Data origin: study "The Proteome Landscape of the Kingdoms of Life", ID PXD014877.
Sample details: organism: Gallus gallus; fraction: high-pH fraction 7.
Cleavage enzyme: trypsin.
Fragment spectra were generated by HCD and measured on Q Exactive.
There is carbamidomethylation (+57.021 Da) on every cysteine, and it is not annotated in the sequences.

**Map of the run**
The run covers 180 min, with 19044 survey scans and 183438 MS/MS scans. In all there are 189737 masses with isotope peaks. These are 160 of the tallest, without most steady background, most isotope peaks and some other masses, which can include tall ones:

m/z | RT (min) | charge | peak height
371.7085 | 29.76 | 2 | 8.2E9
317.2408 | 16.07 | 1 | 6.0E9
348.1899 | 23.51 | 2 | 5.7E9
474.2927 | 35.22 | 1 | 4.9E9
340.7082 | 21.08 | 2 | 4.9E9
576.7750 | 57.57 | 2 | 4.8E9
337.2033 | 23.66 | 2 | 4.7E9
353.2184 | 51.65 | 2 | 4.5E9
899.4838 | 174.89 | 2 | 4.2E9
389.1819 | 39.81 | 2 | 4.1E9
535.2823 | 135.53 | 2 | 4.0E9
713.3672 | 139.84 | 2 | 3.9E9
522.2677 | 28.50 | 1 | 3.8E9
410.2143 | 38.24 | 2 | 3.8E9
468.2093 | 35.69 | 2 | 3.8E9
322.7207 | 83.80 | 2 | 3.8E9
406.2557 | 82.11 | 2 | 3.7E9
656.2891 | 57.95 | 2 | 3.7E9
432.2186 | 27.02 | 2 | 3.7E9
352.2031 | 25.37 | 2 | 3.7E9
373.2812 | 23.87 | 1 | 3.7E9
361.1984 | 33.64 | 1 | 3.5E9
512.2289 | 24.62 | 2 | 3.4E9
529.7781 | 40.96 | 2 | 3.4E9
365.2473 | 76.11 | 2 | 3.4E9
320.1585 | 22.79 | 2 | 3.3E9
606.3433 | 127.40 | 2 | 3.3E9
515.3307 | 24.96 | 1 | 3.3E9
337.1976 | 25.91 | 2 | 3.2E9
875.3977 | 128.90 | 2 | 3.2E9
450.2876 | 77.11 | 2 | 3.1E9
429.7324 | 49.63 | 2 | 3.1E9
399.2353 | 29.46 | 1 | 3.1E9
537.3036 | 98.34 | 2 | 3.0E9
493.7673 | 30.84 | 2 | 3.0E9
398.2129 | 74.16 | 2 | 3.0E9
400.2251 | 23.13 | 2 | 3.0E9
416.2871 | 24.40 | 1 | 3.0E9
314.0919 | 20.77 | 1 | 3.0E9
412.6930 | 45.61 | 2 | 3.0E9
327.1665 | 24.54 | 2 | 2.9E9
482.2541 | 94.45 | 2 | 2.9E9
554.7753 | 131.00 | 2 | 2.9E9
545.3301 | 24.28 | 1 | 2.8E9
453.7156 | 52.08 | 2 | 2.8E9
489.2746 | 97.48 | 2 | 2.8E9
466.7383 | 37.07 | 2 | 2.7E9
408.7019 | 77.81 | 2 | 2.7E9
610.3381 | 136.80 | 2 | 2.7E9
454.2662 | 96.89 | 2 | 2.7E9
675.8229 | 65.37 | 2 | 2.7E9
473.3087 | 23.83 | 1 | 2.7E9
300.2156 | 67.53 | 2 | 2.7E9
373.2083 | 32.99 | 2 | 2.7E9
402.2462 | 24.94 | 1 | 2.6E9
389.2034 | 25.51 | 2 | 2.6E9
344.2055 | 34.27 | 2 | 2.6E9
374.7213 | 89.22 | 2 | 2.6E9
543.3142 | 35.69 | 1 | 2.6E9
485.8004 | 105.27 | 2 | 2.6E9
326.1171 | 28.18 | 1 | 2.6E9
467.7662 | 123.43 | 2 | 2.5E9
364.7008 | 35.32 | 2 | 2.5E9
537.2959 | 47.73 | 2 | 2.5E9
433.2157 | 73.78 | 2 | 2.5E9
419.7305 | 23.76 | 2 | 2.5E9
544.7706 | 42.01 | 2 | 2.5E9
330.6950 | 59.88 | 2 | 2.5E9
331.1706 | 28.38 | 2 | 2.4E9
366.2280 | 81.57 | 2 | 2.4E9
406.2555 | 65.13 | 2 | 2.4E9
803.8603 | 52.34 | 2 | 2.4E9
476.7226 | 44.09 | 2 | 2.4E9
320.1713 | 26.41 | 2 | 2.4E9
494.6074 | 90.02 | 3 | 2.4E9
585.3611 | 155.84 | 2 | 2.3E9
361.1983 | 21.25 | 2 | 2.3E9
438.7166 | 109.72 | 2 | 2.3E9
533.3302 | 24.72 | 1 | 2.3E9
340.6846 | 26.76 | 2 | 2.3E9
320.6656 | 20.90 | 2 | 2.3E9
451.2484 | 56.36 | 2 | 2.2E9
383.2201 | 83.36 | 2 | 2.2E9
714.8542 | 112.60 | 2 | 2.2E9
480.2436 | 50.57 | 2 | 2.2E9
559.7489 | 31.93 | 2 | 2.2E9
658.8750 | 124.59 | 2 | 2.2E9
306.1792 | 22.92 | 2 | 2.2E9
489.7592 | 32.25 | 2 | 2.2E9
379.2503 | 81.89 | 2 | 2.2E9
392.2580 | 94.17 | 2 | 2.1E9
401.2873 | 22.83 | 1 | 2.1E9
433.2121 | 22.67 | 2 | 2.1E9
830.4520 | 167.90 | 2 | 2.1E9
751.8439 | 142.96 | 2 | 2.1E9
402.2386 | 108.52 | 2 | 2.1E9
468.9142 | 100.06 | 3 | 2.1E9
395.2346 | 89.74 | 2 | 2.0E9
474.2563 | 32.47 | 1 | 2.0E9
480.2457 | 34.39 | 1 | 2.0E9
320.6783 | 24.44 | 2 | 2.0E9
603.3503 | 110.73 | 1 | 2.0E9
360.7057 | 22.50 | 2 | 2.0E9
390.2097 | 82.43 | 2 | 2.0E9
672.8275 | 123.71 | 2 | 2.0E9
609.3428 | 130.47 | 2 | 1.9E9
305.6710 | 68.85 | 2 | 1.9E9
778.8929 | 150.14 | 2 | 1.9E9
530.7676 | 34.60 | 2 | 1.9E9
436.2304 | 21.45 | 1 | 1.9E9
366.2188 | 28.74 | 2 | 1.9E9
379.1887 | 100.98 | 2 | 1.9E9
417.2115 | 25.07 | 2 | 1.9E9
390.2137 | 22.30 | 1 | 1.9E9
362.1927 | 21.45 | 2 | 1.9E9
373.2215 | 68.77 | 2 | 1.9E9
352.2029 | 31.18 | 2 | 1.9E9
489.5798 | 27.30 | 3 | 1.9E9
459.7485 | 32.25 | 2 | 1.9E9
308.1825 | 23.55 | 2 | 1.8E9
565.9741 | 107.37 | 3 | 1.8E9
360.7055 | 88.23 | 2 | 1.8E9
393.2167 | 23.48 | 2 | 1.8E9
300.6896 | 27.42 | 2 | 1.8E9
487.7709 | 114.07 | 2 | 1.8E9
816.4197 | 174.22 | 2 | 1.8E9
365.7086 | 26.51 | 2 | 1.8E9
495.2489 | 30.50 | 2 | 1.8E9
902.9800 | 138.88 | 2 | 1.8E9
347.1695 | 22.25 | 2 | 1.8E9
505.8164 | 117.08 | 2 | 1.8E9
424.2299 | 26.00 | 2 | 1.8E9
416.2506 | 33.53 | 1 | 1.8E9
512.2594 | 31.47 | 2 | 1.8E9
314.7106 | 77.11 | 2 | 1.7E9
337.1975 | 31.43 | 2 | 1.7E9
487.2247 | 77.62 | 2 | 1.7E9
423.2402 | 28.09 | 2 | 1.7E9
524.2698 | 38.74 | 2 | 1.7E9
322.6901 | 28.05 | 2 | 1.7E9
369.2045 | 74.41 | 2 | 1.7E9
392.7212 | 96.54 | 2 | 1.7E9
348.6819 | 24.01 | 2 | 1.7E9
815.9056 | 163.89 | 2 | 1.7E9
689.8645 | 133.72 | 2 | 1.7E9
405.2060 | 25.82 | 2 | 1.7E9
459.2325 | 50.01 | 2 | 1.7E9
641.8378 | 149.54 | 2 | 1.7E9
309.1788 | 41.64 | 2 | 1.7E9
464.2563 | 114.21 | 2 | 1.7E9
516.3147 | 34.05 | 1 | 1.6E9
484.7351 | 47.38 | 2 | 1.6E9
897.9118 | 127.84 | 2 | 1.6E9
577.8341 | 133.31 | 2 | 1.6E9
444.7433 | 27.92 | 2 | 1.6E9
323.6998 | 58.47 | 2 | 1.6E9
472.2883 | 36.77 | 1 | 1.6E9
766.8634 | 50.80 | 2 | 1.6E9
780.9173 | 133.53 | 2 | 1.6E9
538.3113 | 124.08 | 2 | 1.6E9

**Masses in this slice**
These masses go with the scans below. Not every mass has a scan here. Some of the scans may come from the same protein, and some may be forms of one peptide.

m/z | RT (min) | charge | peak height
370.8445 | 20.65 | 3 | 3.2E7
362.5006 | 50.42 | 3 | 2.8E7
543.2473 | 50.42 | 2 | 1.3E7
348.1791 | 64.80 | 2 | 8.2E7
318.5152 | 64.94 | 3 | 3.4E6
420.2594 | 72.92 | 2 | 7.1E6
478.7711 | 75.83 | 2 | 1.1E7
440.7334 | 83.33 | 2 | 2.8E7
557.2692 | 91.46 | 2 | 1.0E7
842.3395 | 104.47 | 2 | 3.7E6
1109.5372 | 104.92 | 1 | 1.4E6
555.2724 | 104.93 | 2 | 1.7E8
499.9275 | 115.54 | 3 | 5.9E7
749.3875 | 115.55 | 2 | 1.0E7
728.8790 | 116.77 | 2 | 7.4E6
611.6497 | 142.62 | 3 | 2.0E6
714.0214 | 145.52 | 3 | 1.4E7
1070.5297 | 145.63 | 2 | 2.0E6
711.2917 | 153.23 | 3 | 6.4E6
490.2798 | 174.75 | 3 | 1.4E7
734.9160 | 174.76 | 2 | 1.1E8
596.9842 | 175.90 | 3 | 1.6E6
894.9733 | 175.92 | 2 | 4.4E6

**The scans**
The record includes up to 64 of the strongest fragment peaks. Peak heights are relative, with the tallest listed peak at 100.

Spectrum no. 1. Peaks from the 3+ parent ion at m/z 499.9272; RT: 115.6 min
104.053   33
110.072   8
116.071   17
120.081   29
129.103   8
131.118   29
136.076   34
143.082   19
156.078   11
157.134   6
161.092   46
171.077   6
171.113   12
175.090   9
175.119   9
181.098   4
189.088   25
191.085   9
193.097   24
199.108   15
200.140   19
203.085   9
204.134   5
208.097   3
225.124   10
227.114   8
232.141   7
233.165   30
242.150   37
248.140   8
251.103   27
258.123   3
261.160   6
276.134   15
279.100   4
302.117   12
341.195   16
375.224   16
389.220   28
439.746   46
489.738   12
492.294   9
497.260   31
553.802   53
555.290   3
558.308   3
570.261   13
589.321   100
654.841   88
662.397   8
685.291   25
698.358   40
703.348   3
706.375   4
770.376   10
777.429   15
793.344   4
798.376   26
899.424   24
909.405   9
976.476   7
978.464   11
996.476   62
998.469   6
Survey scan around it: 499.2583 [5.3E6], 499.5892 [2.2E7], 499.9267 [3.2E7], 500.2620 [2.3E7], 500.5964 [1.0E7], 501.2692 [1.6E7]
Match: IQFIPTLDNDHGK - 0.99
Matched peaks:
ion	m/z
y(9)	996.476
b(2)	242.150
imm F	120.081
b(3)	389.220
y(7)	798.376
y(6)	685.291
y(8)	899.424
y(3)	341.195
y(5)	570.261
y(9)-H2O++	489.738
y(9)-H2O	978.464
b(2)-NH3	225.124
y(1)-H2O	129.103
imm H	110.072
y(2)	204.134
y(10)++	555.290

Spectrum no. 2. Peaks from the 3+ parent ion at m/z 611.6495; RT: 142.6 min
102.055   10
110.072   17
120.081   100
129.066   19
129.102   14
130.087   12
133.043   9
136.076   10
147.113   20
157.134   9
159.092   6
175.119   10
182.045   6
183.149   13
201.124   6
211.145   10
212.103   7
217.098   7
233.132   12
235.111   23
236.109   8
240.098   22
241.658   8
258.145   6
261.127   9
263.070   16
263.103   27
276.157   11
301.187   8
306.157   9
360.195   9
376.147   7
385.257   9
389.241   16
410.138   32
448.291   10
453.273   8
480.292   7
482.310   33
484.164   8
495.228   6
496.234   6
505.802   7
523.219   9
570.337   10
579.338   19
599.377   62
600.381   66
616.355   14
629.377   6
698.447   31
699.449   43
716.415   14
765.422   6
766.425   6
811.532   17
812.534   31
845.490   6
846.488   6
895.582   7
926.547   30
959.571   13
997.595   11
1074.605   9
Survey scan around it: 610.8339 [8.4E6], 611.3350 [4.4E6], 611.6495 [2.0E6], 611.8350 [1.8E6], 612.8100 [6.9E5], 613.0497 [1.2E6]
Match: EQEDVPHAPLSFPPLR via the M+1 peak - 0.99
Matched peaks:
ion	m/z
imm F	120.081
y(4)	482.310
y(8)	926.547
b(2)-H2O	240.098
imm H	110.072
y(6)	716.415
y(11)++	616.355
y(9)	997.595
a(1)	102.055
y(1)	175.119
PHA internal	306.157
y(3)	385.257
y(4)++	241.658
b(4)-H2O	484.164
y(5)	629.377

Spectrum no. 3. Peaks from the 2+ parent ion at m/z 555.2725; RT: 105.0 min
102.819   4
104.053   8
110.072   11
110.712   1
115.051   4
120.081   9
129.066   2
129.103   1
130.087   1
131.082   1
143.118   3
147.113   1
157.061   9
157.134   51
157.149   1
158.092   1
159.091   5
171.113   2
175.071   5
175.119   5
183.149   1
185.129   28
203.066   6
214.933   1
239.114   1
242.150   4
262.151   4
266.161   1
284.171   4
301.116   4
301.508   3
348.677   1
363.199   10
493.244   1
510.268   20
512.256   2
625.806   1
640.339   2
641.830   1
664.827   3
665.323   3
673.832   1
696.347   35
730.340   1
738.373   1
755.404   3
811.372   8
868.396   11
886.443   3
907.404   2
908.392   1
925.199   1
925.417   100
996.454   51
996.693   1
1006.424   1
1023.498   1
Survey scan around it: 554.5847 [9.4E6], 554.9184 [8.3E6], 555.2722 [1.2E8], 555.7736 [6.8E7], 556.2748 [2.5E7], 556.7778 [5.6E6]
Match: LAGGDWFTSR - 0.99
Matched peaks:
ion	m/z
y(8)	925.417
y(9)	996.454
a(2)	157.134
y(5)	696.347
b(2)	185.129
y(4)	510.268
y(7)	868.396
y(3)	363.199
imm F	120.081
y(6)	811.372
imm W	159.091
y(1)	175.119
AGGD internal	301.116
GG internal	115.051
y(2)	262.151
b(3)	242.150
AG internal	129.066
y(8)-H2O	907.404
y(8)-NH3	908.392
y(1)-NH3	158.092
y(4)-NH3	493.244
y(5)++	348.677

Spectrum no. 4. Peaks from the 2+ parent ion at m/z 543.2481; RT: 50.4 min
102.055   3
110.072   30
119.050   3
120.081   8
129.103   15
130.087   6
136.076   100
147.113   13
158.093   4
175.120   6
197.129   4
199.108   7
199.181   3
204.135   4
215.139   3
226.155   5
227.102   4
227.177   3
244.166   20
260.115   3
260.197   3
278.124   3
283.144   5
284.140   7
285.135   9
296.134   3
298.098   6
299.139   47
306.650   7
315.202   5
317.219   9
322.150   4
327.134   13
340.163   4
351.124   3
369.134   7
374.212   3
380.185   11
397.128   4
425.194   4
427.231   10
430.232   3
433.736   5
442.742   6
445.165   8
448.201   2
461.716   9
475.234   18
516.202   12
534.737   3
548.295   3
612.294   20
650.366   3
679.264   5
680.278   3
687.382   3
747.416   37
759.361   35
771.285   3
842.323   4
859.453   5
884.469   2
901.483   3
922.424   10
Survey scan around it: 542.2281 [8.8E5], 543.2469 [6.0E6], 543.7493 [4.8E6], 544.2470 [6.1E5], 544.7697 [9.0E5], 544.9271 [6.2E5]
Match: YYFHCAPK - 0.99
Matched peaks:
ion	m/z
imm Y	136.076
a(2)	299.139
y(6)	759.361
imm H	110.072
y(5)	612.294
y(2)	244.166
y(4)	475.234
y(1)-H2O	129.103
y(1)	147.113
b(2)	327.134
FHCA internal	516.202
y(6)++	380.185
y(7)	922.424
FH internal	285.135
y(7)++	461.716
imm F	120.081
FHC internal	445.165
y(5)++	306.650
HCA internal	369.134
y(1)-NH3	130.087
HC internal	298.098
y(3)	315.202
y(2)-H2O	226.155
b(6)	842.323
prec-NH3++	534.737
YFH internal	448.201

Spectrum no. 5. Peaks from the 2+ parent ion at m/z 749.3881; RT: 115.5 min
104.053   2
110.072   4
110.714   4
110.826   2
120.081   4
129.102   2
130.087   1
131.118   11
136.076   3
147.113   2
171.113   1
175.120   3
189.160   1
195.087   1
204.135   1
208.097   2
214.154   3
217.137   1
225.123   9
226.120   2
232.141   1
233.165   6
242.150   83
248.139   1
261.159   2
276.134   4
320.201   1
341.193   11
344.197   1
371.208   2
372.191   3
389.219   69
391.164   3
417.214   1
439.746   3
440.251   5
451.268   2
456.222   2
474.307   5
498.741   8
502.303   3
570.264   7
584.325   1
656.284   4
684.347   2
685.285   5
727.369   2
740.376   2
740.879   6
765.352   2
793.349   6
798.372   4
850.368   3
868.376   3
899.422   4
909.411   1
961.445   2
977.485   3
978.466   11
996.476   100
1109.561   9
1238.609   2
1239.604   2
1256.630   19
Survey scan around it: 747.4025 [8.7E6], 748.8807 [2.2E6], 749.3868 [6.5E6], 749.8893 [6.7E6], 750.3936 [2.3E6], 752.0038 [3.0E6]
The same neutral mass as scan 1, in a different charge state and at about the same time. Recurring here: that scan's b(3), y(2), y(3), y(5), y(6), y(7), y(8) and y(9).
Match: IQFIPTLDNDHGK - 0.99
Matched peaks:
ion	m/z
y(9)	996.476
b(2)	242.150
b(3)	389.219
y(11)	1256.630
y(9)-H2O	978.466
y(3)	341.193
b(2)-NH3	225.123
y(10)	1109.561
y(9)++	498.741
y(5)	570.264
FI-CO internal	233.165
prec-NH3++	740.879
a(4)	474.307
y(6)	685.285
QF internal	276.134
imm H	110.072
y(7)	798.372
imm F	120.081
y(8)	899.422
b(3)-NH3	372.191
b(4)	502.303
a(2)	214.154
y(1)-H2O	129.102
y(4)	456.222
y(1)	147.113
FI internal	261.159
y(11)-NH3	1239.604
b(3)-H2O	371.208
y(11)-H2O	1238.609
y(2)	204.135
y(1)-NH3	130.087
QF-CO internal	248.139
HG internal	195.087

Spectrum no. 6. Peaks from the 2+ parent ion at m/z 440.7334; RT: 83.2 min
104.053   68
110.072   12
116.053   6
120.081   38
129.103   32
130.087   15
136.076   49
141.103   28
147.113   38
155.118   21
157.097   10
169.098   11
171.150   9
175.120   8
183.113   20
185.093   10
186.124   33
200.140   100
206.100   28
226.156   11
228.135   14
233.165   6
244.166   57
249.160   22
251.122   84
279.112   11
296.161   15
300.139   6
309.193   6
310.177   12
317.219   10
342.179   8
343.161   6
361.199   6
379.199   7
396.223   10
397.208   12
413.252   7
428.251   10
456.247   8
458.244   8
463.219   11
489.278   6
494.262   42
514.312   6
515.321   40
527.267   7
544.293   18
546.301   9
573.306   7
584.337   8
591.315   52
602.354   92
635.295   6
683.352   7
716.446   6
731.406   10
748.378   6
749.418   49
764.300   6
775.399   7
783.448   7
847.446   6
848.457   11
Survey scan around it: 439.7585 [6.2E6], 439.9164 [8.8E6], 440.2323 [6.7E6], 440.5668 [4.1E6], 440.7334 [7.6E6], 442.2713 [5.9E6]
Match: MFSPTGLK - 0.99
Matched peaks:
ion	m/z
y(6)	602.354
a(2)	251.122
imm M	104.053
y(7)	749.418
y(5)	515.321
y(1)	147.113
imm F	120.081
y(1)-H2O	129.103
y(5)-H2O++	249.160
y(1)-NH3	130.087
b(2)	279.112
y(3)	317.219
y(7)-H2O	731.406
y(6)-H2O	584.337
SPTG internal	343.161

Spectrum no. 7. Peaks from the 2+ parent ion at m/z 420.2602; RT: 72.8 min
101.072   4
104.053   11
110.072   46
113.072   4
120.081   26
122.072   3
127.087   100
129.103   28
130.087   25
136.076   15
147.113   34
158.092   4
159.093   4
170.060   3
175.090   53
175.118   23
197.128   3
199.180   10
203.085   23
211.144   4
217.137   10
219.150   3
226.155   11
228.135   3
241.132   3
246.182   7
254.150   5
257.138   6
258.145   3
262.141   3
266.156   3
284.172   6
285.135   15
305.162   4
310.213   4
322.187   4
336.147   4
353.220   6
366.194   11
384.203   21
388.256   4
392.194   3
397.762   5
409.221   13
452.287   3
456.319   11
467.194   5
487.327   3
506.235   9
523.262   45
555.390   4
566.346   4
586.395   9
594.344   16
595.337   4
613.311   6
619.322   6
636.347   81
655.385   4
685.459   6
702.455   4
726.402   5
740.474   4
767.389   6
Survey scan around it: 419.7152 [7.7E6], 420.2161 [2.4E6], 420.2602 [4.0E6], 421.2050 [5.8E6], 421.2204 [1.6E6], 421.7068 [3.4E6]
Match: HFVPLVK - 0.99
Matched peaks:
ion	m/z
imm H	110.072
y(1)	147.113
y(1)-H2O	129.103
imm F	120.081
y(1)-NH3	130.087
b(3)	384.203
b(5)	594.344
b(2)	285.135
b(3)-H2O	366.194
y(4)	456.319
y(2)	246.182
a(2)	257.138
VPL internal	310.213
y(6)	702.455
y(5)	555.390
a(5)	566.346
b(4)++	241.132

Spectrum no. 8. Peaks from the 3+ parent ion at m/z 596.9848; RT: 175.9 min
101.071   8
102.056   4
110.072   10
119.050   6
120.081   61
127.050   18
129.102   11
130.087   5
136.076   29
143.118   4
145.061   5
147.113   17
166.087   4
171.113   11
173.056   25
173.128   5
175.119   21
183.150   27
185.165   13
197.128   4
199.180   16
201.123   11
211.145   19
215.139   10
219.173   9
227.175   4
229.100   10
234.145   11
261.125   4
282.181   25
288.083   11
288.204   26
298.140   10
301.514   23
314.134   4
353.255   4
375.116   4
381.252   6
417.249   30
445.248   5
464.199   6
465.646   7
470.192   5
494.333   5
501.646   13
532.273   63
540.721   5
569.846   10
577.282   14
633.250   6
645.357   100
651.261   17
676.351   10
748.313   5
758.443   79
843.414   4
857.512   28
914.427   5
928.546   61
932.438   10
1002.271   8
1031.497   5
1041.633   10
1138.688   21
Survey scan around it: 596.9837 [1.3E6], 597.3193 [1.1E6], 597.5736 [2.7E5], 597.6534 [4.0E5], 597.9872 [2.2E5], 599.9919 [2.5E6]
Match: GDDSLYPIAVLIDELR - 0.99
Matched peaks:
ion	m/z
y(5)	645.357
y(6)	758.443
y(4)	532.273
y(8)	928.546
y(3)	417.249
imm Y	136.076
y(7)	857.512
PI-CO internal	183.150
y(2)	288.204
b(2)	173.056
PIA internal	282.181
y(10)	1138.688
y(1)	175.119
PI internal	211.145
b(6)	651.261
LI-CO internal	199.180
AV internal	171.113
b(3)	288.083
SL internal	201.123
y(9)	1041.633
y(10)++	569.846
b(9)	932.438
PIAV internal	381.252
b(6)-H2O	633.250
b(5)-H2O	470.192
b(7)	748.313
a(2)	145.061
SL-CO internal	173.128
PIAVL internal	494.333
YPIA internal	445.248
b(9)-H2O	914.427
b(4)	375.116
AV-CO internal	143.118
LI internal	227.175
YP internal	261.125
imm E	102.056

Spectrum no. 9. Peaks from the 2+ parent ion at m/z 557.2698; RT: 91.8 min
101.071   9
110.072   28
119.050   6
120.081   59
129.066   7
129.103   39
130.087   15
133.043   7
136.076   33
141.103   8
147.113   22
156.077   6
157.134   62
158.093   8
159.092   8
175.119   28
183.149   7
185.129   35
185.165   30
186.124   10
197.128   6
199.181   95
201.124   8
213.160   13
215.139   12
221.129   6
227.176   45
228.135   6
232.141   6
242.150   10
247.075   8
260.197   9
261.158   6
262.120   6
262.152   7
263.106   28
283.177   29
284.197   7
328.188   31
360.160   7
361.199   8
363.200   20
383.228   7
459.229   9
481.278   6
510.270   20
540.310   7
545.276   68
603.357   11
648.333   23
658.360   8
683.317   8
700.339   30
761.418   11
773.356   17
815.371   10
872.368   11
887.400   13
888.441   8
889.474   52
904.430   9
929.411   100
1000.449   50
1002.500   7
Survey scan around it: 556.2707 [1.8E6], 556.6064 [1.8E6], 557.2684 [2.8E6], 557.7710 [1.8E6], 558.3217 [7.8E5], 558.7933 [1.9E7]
Relative to scan 3, the neutral mass is about 3.99 Da heavier. Recurring here: scan 3's b(2), b(3), y(1), y(2), y(3) and y(4). Moved by the same mass: scan 3's y(5) to 700.339, y(6) to 815.371, y(8) to 929.411, y(9) to 1000.449.
Match: LAGGDW[+3.9949]FTSR - 0.90
Matched peaks:
ion	m/z
y(8)	929.411
a(2)	157.134
imm F	120.081
y(9)	1000.449
b(2)	185.129
y(5)	700.339
y(1)	175.119
y(4)	510.270
y(3)	363.200
y(6)	815.371
b(3)	242.150
y(1)-NH3	158.093
y(5)-NH3	683.317
imm W	159.092
y(2)	262.152

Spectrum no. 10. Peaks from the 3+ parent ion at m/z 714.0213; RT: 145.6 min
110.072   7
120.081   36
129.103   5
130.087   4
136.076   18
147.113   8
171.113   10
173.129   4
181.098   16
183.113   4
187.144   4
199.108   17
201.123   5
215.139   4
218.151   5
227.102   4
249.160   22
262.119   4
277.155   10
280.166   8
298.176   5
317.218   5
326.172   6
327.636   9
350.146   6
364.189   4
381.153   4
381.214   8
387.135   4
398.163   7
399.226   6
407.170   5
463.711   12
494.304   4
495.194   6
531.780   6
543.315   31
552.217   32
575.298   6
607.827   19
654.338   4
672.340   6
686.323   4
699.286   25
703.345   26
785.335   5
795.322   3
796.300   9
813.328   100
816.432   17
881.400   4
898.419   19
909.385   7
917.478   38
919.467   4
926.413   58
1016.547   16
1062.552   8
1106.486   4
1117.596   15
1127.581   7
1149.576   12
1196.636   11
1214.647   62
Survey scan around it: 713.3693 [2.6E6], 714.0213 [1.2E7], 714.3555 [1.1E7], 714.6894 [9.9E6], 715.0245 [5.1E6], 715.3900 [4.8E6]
Match: HGGENGFNIPTVTLCPEVAK - 0.99
Matched peaks:
ion	m/z
b(8)	813.328
y(11)	1214.647
b(9)	926.413
y(8)	917.478
imm F	120.081
b(6)	552.217
y(5)	543.315
y(6)	703.345
b(7)	699.286
y(11)++	607.827
a(9)	898.419
PT internal	199.108
y(7)	816.432
y(9)	1016.547
PT-H2O internal	181.098
y(10)	1117.596
b(9)++	463.711
y(11)-H2O	1196.636
VA internal	171.113
b(8)-NH3	796.300
y(1)	147.113
PTV-H2O internal	280.166
imm H	110.072
b(9)-NH3	909.385
b(8)-H2O++	398.163
PTVT internal	399.226
b(7)++	350.146
PEV internal	326.172
PTVTLC internal	672.340
b(5)	495.194
b(8)++	407.170
PTV internal	298.176
a(8)	785.335
y(2)	218.151
y(1)-H2O	129.103
y(2)-NH3	201.123
y(3)	317.218
PE internal	227.102
FN internal	262.119
TL internal	215.139
b(4)	381.153
CPE internal	387.135
y(1)-NH3	130.087
TL-CO internal	187.144
y(6)-NH3	686.323
b(8)-H2O	795.322

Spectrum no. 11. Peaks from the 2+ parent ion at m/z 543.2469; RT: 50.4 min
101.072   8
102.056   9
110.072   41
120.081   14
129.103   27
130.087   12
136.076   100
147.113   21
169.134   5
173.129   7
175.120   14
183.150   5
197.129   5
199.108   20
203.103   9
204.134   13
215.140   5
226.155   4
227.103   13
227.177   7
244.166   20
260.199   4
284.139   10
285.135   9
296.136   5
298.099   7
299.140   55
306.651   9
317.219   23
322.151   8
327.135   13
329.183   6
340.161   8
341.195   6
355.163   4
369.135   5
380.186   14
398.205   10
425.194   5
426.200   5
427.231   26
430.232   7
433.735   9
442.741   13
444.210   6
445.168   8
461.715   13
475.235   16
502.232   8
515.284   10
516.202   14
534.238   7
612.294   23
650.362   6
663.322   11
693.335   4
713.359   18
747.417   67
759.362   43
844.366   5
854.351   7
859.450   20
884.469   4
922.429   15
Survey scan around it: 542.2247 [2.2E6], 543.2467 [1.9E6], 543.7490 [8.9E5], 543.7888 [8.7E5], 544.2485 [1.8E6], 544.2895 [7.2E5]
The same precursor as scan 4 and at about the same time. Shared peaks include that scan's y(2), y(4), y(5), y(5)++, y(6), y(6)++, y(7) and y(7)++.
Match: YYFHCAPK - 0.99
Matched peaks:
ion	m/z
imm Y	136.076
a(2)	299.140
y(6)	759.362
imm H	110.072
y(1)-H2O	129.103
y(5)	612.294
y(1)	147.113
y(2)	244.166
y(4)	475.235
y(7)	922.429
FHCA internal	516.202
imm F	120.081
y(6)++	380.186
b(2)	327.135
y(7)++	461.715
y(1)-NH3	130.087
y(5)++	306.651
FH internal	285.135
FHC internal	445.168
prec-H2O++	534.238
HC internal	298.099
HCA internal	369.135
y(2)-H2O	226.155

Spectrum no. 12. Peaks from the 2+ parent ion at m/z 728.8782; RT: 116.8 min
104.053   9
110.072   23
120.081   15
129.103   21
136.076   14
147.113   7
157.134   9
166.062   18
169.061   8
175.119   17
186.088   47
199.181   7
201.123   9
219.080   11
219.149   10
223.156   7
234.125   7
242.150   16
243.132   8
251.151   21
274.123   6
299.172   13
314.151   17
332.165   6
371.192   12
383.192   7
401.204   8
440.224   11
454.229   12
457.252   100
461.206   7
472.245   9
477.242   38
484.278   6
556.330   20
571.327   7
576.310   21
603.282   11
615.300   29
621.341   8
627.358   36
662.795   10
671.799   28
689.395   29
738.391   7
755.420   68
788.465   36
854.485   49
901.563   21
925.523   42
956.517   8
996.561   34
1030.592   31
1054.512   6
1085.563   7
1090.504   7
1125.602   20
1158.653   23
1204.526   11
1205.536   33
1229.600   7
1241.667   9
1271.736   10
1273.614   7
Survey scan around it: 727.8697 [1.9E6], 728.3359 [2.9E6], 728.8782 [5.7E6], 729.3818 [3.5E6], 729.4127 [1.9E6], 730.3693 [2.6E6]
Match: MSLEAAVQAVPGQR - 0.90
Matched peaks:
ion	m/z
y(4)	457.252
y(7)	755.420
y(8)	854.485
y(9)	925.523
y(6)	627.358
y(10)	996.561
y(11)	1125.602
b(3)-H2O	314.151
y(1)	175.119
AAV internal	242.150
EAAV internal	371.192
y(4)-NH3	440.224
b(6)	603.282
b(2)	219.080
imm M	104.053
SLEA internal	401.204
b(4)	461.206
y(7)-NH3	738.391
b(3)	332.165
Likely also present: GQIQEIVLVGGSTR, charge 2, m/z 728.91; its peaks: b(2) 186.088, b(3) 299.172, y(5) 477.242, y(6) 576.310, y(7) 689.395, y(8) 788.465, y(10) 1030.592, y(11) 1158.653, y(12) 1271.736

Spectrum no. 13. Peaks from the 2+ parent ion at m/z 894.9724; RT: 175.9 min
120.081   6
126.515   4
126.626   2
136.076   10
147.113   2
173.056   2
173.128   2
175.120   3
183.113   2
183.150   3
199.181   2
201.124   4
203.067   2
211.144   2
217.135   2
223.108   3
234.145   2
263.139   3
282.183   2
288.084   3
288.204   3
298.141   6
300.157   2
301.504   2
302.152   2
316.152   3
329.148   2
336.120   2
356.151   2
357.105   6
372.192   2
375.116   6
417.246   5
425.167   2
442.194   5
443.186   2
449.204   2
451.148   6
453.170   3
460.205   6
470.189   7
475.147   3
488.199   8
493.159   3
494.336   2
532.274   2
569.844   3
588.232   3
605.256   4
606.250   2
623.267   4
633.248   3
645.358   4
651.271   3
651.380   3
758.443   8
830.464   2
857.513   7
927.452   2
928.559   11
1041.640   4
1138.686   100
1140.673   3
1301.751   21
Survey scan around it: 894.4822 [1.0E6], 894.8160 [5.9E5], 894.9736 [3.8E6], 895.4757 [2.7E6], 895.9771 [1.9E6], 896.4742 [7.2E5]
The same neutral mass as scan 8, in a different charge state and at about the same time. The peaks in common include scan 8's y(4), y(5), y(6), y(7), y(8), y(9), y(10) and y(10)++.
Match: GDDSLYPIAVLIDELR - 0.99
Matched peaks:
ion	m/z
y(10)	1138.686
y(11)	1301.751
y(8)	928.559
imm Y	136.076
y(6)	758.443
b(5)	488.199
y(7)	857.513
b(5)-H2O	470.189
b(4)-H2O	357.105
a(5)	460.205
DSL-H2O internal	298.141
b(4)	375.116
y(3)	417.246
y(9)	1041.640
SL internal	201.124
y(5)	645.358
y(10)++	569.844
y(2)	288.204
b(6)-H2O	633.248
DSL internal	316.152
y(11)++	651.380
PI-CO internal	183.150
y(1)	175.120
b(3)	288.084
PIA internal	282.183
PI internal	211.144
SL-CO internal	173.128
y(4)	532.274
SL-H2O internal	183.113
DS internal	203.067
PIAVL internal	494.336
b(2)	173.056

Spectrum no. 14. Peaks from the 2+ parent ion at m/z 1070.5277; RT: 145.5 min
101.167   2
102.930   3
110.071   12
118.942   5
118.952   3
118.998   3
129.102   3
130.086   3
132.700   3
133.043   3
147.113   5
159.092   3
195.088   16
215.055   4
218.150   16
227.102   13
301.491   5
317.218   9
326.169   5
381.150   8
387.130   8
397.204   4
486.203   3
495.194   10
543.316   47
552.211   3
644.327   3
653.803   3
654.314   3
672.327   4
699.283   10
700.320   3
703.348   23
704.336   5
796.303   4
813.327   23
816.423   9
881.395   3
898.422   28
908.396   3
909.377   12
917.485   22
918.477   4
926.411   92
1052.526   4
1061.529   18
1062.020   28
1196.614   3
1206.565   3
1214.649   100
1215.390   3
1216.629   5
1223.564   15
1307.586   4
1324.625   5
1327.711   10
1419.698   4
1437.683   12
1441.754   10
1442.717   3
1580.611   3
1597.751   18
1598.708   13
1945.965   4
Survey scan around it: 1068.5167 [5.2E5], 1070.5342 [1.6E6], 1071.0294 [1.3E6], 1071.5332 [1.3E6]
Same neutral mass as scan 10, at another charge and at about the same time. Shared peaks include scan 10's y(1), y(2), y(3), y(5), y(6), y(7), y(8) and y(11).
Match: HGGENGFNIPTVTLCPEVAK - 0.99
Matched peaks:
ion	m/z
y(11)	1214.649
b(9)	926.411
y(5)	543.316
prec-NH3++	1062.020
b(8)	813.327
y(6)	703.348
y(8)	917.485
b(15)	1597.751
prec-H2O++	1061.529
y(2)	218.150
b(2)	195.088
b(12)	1223.564
PE internal	227.102
b(9)-NH3	909.377
imm H	110.071
b(7)	699.283
y(13)	1441.754
y(12)	1327.711
b(5)	495.194
y(7)	816.423
y(3)	317.218
b(4)	381.150
CPE internal	387.130
PEV internal	326.169
y(1)	147.113
b(13)	1324.625
b(13)-NH3	1307.586
b(14)-H2O	1419.698
PEVA internal	397.204
b(8)-NH3	796.303
y(18)	1945.965
b(6)	552.211
b(9)-H2O	908.396
y(1)-H2O	129.102
b(12)-NH3	1206.565
y(11)-H2O	1196.614
b(13)-NH3++	654.314
y(1)-NH3	130.086
imm C(cam)	133.043
CPEV internal	486.203
b(13)-H2O++	653.803

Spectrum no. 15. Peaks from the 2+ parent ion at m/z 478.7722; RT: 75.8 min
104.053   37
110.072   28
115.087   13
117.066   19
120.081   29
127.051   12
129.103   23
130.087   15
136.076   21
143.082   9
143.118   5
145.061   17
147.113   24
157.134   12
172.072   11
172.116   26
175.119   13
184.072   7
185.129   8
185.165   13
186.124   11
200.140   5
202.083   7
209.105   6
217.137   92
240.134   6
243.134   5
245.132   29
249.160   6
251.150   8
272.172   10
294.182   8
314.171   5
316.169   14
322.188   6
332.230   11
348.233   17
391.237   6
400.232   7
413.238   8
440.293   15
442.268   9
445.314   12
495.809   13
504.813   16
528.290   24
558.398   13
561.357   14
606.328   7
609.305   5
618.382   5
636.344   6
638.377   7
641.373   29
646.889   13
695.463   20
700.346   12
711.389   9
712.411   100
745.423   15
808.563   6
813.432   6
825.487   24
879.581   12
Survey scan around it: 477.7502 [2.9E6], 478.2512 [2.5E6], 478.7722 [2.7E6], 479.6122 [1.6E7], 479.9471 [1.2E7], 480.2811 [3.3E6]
Match: MLALQQPR - 0.99
Matched peaks:
ion	m/z
y(6)	712.411
a(2)	217.137
imm M	104.053
b(2)	245.132
y(5)	641.373
y(4)	528.290
y(7)	825.487
b(3)	316.169
y(1)	175.119
y(2)	272.172
y(3)	400.232

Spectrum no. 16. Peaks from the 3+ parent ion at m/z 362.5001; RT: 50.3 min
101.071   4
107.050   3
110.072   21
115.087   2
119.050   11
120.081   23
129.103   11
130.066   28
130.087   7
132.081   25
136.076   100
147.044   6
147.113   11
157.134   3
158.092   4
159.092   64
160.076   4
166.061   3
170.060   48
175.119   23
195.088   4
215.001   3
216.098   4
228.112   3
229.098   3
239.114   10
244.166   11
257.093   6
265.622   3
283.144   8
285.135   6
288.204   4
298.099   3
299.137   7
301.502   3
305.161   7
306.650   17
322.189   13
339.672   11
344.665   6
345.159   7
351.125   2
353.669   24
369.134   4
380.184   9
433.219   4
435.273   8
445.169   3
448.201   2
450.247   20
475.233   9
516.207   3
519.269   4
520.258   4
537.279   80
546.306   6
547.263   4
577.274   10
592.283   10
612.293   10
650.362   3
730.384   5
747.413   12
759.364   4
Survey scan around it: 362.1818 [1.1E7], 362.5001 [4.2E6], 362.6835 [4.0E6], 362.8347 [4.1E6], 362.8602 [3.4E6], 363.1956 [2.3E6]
Same neutral mass as scan 11, at another charge and at about the same time. Recurring here: that scan's y(1), y(2), y(4), y(5), y(5)++, y(6) and y(6)++.
Match: YYFHCAPK - 0.99
Matched peaks:
ion	m/z
imm Y	136.076
imm F	120.081
imm H	110.072
y(5)++	306.650
y(2)	244.166
y(1)-H2O	129.103
y(1)	147.113
y(5)	612.293
y(4)	475.233
y(6)++	380.184
a(2)	299.137
y(1)-NH3	130.087
HCA internal	369.134
y(6)	759.364
FHCA internal	516.207
FHC internal	445.169
YFH internal	448.201

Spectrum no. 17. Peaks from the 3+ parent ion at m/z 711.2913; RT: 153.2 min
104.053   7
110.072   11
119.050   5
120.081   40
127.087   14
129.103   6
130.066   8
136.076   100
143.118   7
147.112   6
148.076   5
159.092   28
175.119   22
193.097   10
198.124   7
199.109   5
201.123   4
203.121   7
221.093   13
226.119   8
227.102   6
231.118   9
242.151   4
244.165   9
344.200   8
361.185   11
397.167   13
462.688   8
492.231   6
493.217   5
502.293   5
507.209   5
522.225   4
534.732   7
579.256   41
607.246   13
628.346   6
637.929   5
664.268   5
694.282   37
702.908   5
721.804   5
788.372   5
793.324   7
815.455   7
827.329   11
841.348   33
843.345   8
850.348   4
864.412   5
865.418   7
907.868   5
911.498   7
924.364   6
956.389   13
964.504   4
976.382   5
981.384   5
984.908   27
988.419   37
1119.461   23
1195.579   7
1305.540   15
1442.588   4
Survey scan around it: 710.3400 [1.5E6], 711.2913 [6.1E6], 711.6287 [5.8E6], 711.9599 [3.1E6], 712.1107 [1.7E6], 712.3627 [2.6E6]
Match: YGPENEHWMFFDSMADR - 0.99
Matched peaks:
ion	m/z
imm Y	136.076
y(5)	579.256
imm F	120.081
y(6)	694.282
y(8)	988.419
y(7)	841.348
imm W	159.092
y(16)++	984.908
y(9)	1119.461
y(1)	175.119
y(10)	1305.540
b(2)	221.093
PENEH internal	607.246
y(15)++	956.389
b(7)	827.329
y(3)	361.185
imm H	110.072
a(2)	193.097
y(13)++	843.345
imm M	104.053
PENEHW internal	793.324
PE internal	227.102
y(11)++	721.804
b(8)++	507.209
PE-CO internal	199.109
y(14)++	907.868
y(15)+++	637.929
y(11)	1442.588

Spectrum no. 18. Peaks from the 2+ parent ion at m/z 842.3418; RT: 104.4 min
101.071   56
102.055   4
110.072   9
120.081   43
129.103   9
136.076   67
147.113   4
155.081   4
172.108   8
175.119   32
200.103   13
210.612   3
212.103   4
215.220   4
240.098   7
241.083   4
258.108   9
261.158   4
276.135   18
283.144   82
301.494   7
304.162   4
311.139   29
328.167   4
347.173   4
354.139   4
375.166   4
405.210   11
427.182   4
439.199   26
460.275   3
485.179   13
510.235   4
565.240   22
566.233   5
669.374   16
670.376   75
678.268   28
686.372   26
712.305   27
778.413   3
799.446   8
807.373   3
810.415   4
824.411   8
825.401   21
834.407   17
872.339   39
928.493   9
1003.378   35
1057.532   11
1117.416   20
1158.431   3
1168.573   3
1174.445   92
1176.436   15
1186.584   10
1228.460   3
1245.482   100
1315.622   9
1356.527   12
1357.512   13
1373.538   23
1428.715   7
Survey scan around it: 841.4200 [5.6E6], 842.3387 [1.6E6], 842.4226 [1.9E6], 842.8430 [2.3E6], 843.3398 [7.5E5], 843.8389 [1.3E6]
Match: YFQAGNMCFCTER - 0.99
Matched peaks:
ion	m/z
y(10)	1245.482
y(9)	1174.445
a(2)	283.144
imm Y	136.076
imm Q	101.071
imm F	120.081
y(6)	872.339
y(7)	1003.378
y(1)	175.119
b(2)	311.139
y(11)-H2O++	678.268
y(5)	712.305
b(3)	439.199
y(11)	1373.538
y(4)	565.240
y(8)	1117.416
FQ internal	276.135
QA internal	200.103
y(3)	405.210
QA-CO internal	172.108
y(2)	304.162
b(4)	510.235
imm E	102.055
FQA internal	347.173
y(10)-NH3	1228.460

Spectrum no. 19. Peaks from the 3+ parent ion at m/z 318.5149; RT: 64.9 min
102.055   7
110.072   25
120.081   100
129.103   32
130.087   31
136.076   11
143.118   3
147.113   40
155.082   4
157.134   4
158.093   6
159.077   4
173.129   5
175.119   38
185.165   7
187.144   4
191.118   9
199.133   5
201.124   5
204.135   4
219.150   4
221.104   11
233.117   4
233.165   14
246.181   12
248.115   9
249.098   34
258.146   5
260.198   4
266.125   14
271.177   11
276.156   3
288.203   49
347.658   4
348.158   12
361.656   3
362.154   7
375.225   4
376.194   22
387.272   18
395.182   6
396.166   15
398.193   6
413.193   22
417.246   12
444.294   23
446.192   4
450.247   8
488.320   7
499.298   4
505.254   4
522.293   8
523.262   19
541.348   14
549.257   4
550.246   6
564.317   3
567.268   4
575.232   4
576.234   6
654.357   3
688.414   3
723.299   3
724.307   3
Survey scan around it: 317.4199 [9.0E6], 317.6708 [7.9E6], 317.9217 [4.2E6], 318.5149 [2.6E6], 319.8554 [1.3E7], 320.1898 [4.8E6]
Match: QHFPGVIR - 0.99
Matched peaks:
ion	m/z
imm F	120.081
y(2)	288.203
y(1)	175.119
b(2)-NH3	249.098
imm H	110.072
y(4)	444.294
b(3)	413.193
y(3)	387.272
b(3)-NH3	396.166
b(2)	266.125
y(5)	541.348
y(5)++	271.177
b(2)-H2O	248.115
y(1)-NH3	158.093
b(5)-NH3	550.246
b(3)-H2O	395.182
PG internal	155.082
b(5)-H2O	549.257
b(5)	567.268
y(6)	688.414

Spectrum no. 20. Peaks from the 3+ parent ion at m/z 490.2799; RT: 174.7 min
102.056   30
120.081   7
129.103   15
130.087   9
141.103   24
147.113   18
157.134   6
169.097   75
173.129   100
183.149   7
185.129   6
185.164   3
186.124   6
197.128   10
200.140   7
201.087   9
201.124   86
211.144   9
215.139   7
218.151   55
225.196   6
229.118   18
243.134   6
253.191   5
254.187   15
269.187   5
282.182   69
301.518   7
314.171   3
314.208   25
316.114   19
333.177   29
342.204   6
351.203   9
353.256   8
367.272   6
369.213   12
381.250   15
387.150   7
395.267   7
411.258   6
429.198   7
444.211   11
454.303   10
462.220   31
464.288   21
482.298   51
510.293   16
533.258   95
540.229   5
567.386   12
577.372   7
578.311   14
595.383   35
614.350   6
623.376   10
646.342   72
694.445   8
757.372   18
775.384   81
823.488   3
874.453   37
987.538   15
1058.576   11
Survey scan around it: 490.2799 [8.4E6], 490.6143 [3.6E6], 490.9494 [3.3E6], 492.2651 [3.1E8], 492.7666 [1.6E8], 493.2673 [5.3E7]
Match: SLLPAIVELAEDAK - 0.99
Matched peaks:
ion	m/z
a(2)	173.129
y(5)	533.258
b(2)	201.124
y(7)	775.384
PA internal	169.097
y(6)	646.342
LPA internal	282.182
y(2)	218.151
b(5)	482.298
y(8)	874.453
b(6)	595.383
y(4)	462.220
imm E	102.056
y(3)	333.177
b(3)	314.208
PA-CO internal	141.103
b(5)-H2O	464.288
AED internal	316.114
y(7)-H2O	757.372
VE internal	229.118
y(1)	147.113
PAIVE internal	510.293
y(1)-H2O	129.103
PAIV internal	381.250
y(9)	987.538
a(6)	567.386
y(10)	1058.576
y(4)-H2O	444.211
a(5)	454.303
PAIVEL internal	623.376
AE internal	201.087
LP internal	211.144
y(1)-NH3	130.087
b(7)	694.445
LLPA internal	395.267
b(6)-H2O	577.372
EL-CO internal	215.139
y(2)-H2O	200.140
AEDA internal	387.150
LAED internal	429.198
LP-CO internal	183.149
AI-CO internal	157.134
AI internal	185.129
b(4)	411.258
IVE internal	342.204
EL internal	243.134
ELA internal	314.171
b(8)	823.488

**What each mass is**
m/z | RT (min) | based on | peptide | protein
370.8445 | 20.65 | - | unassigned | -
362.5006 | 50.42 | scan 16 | YYFHCAPK | Ubiquitin carboxyl-terminal hydrolase CYLD (A0A8V0Y2H4)
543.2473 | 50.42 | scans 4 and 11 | YYFHCAPK | Ubiquitin carboxyl-terminal hydrolase CYLD (A0A8V0Y2H4)
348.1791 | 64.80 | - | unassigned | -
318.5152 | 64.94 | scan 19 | QHFPGVIR | Ubiquitin carboxyl-terminal hydrolase CYLD (A0A8V0Y2H4)
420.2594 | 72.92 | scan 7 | HFVPLVK | PPP2R1A (or a close relative)
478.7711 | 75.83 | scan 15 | MLALQQPR | Ubiquitin carboxyl-terminal hydrolase CYLD (A0A8V0Y2H4)
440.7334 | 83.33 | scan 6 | MFSPTGLK | Ubiquitin carboxyl-terminal hydrolase CYLD (A0A8V0Y2H4)
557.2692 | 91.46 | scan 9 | LAGGDW[+3.9949]FTSR | PPP2R1A
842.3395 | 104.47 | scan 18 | YFQAGNMCFCTER | Ubiquitin carboxyl-terminal hydrolase CYLD (A0A8V0Y2H4)
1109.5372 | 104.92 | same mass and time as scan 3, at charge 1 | LAGGDWFTSR | PPP2R1A
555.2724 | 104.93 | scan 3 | LAGGDWFTSR | PPP2R1A
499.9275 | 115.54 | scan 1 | IQFIPTLDNDHGK | Ubiquitin carboxyl-terminal hydrolase CYLD (A0A8V0Y2H4)
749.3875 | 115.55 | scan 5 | IQFIPTLDNDHGK | Ubiquitin carboxyl-terminal hydrolase CYLD (A0A8V0Y2H4)
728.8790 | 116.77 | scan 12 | MSLEAAVQAVPGQR | Ubiquitin carboxyl-terminal hydrolase CYLD (A0A8V0Y2H4)
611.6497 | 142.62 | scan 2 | EQEDVPHAPLSFPPLR via the M+1 peak | Ubiquitin carboxyl-terminal hydrolase CYLD (A0A8V0Y2H4)
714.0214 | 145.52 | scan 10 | HGGENGFNIPTVTLCPEVAK | Ubiquitin carboxyl-terminal hydrolase CYLD (A0A8V0Y2H4)
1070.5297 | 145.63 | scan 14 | HGGENGFNIPTVTLCPEVAK | Ubiquitin carboxyl-terminal hydrolase CYLD (A0A8V0Y2H4)
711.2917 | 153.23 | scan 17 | YGPENEHWMFFDSMADR | Ubiquitin carboxyl-terminal hydrolase CYLD (A0A8V0Y2H4)
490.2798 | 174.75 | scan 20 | SLLPAIVELAEDAK | PPP2R1A (or a close relative)
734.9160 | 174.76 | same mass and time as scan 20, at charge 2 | SLLPAIVELAEDAK | PPP2R1A (or a close relative)
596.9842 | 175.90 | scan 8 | GDDSLYPIAVLIDELR | PPP2R1A (or a close relative)
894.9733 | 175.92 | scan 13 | GDDSLYPIAVLIDELR | PPP2R1A (or a close relative)

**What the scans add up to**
- Scans 1, 2, 4, 5, 6, 10, 11, 12, 14, 15, 16, 17, 18 and 19: 10 peptides of Ubiquitin carboxyl-terminal hydrolase CYLD (LOC420294, A0A8V0Y2H4). These scans cover residues 28-40, 101-114, 122-129, 186-198, 360-367, 398-413, 637-644, 709-745 and 753-760 of its 787 residues.
- Scans 3, 7, 8, 9, 13 and 20: 4 peptides of Serine/threonine-protein phosphatase 2A 65 kDa regulatory subunit A alpha isoform (PPP2R1A, Q32PI5, Bos taurus). These scans cover residues 6-21, 127-133, 135-144 and 403-416 of its 589 residues. 3 of the peptides could also come from a close relative.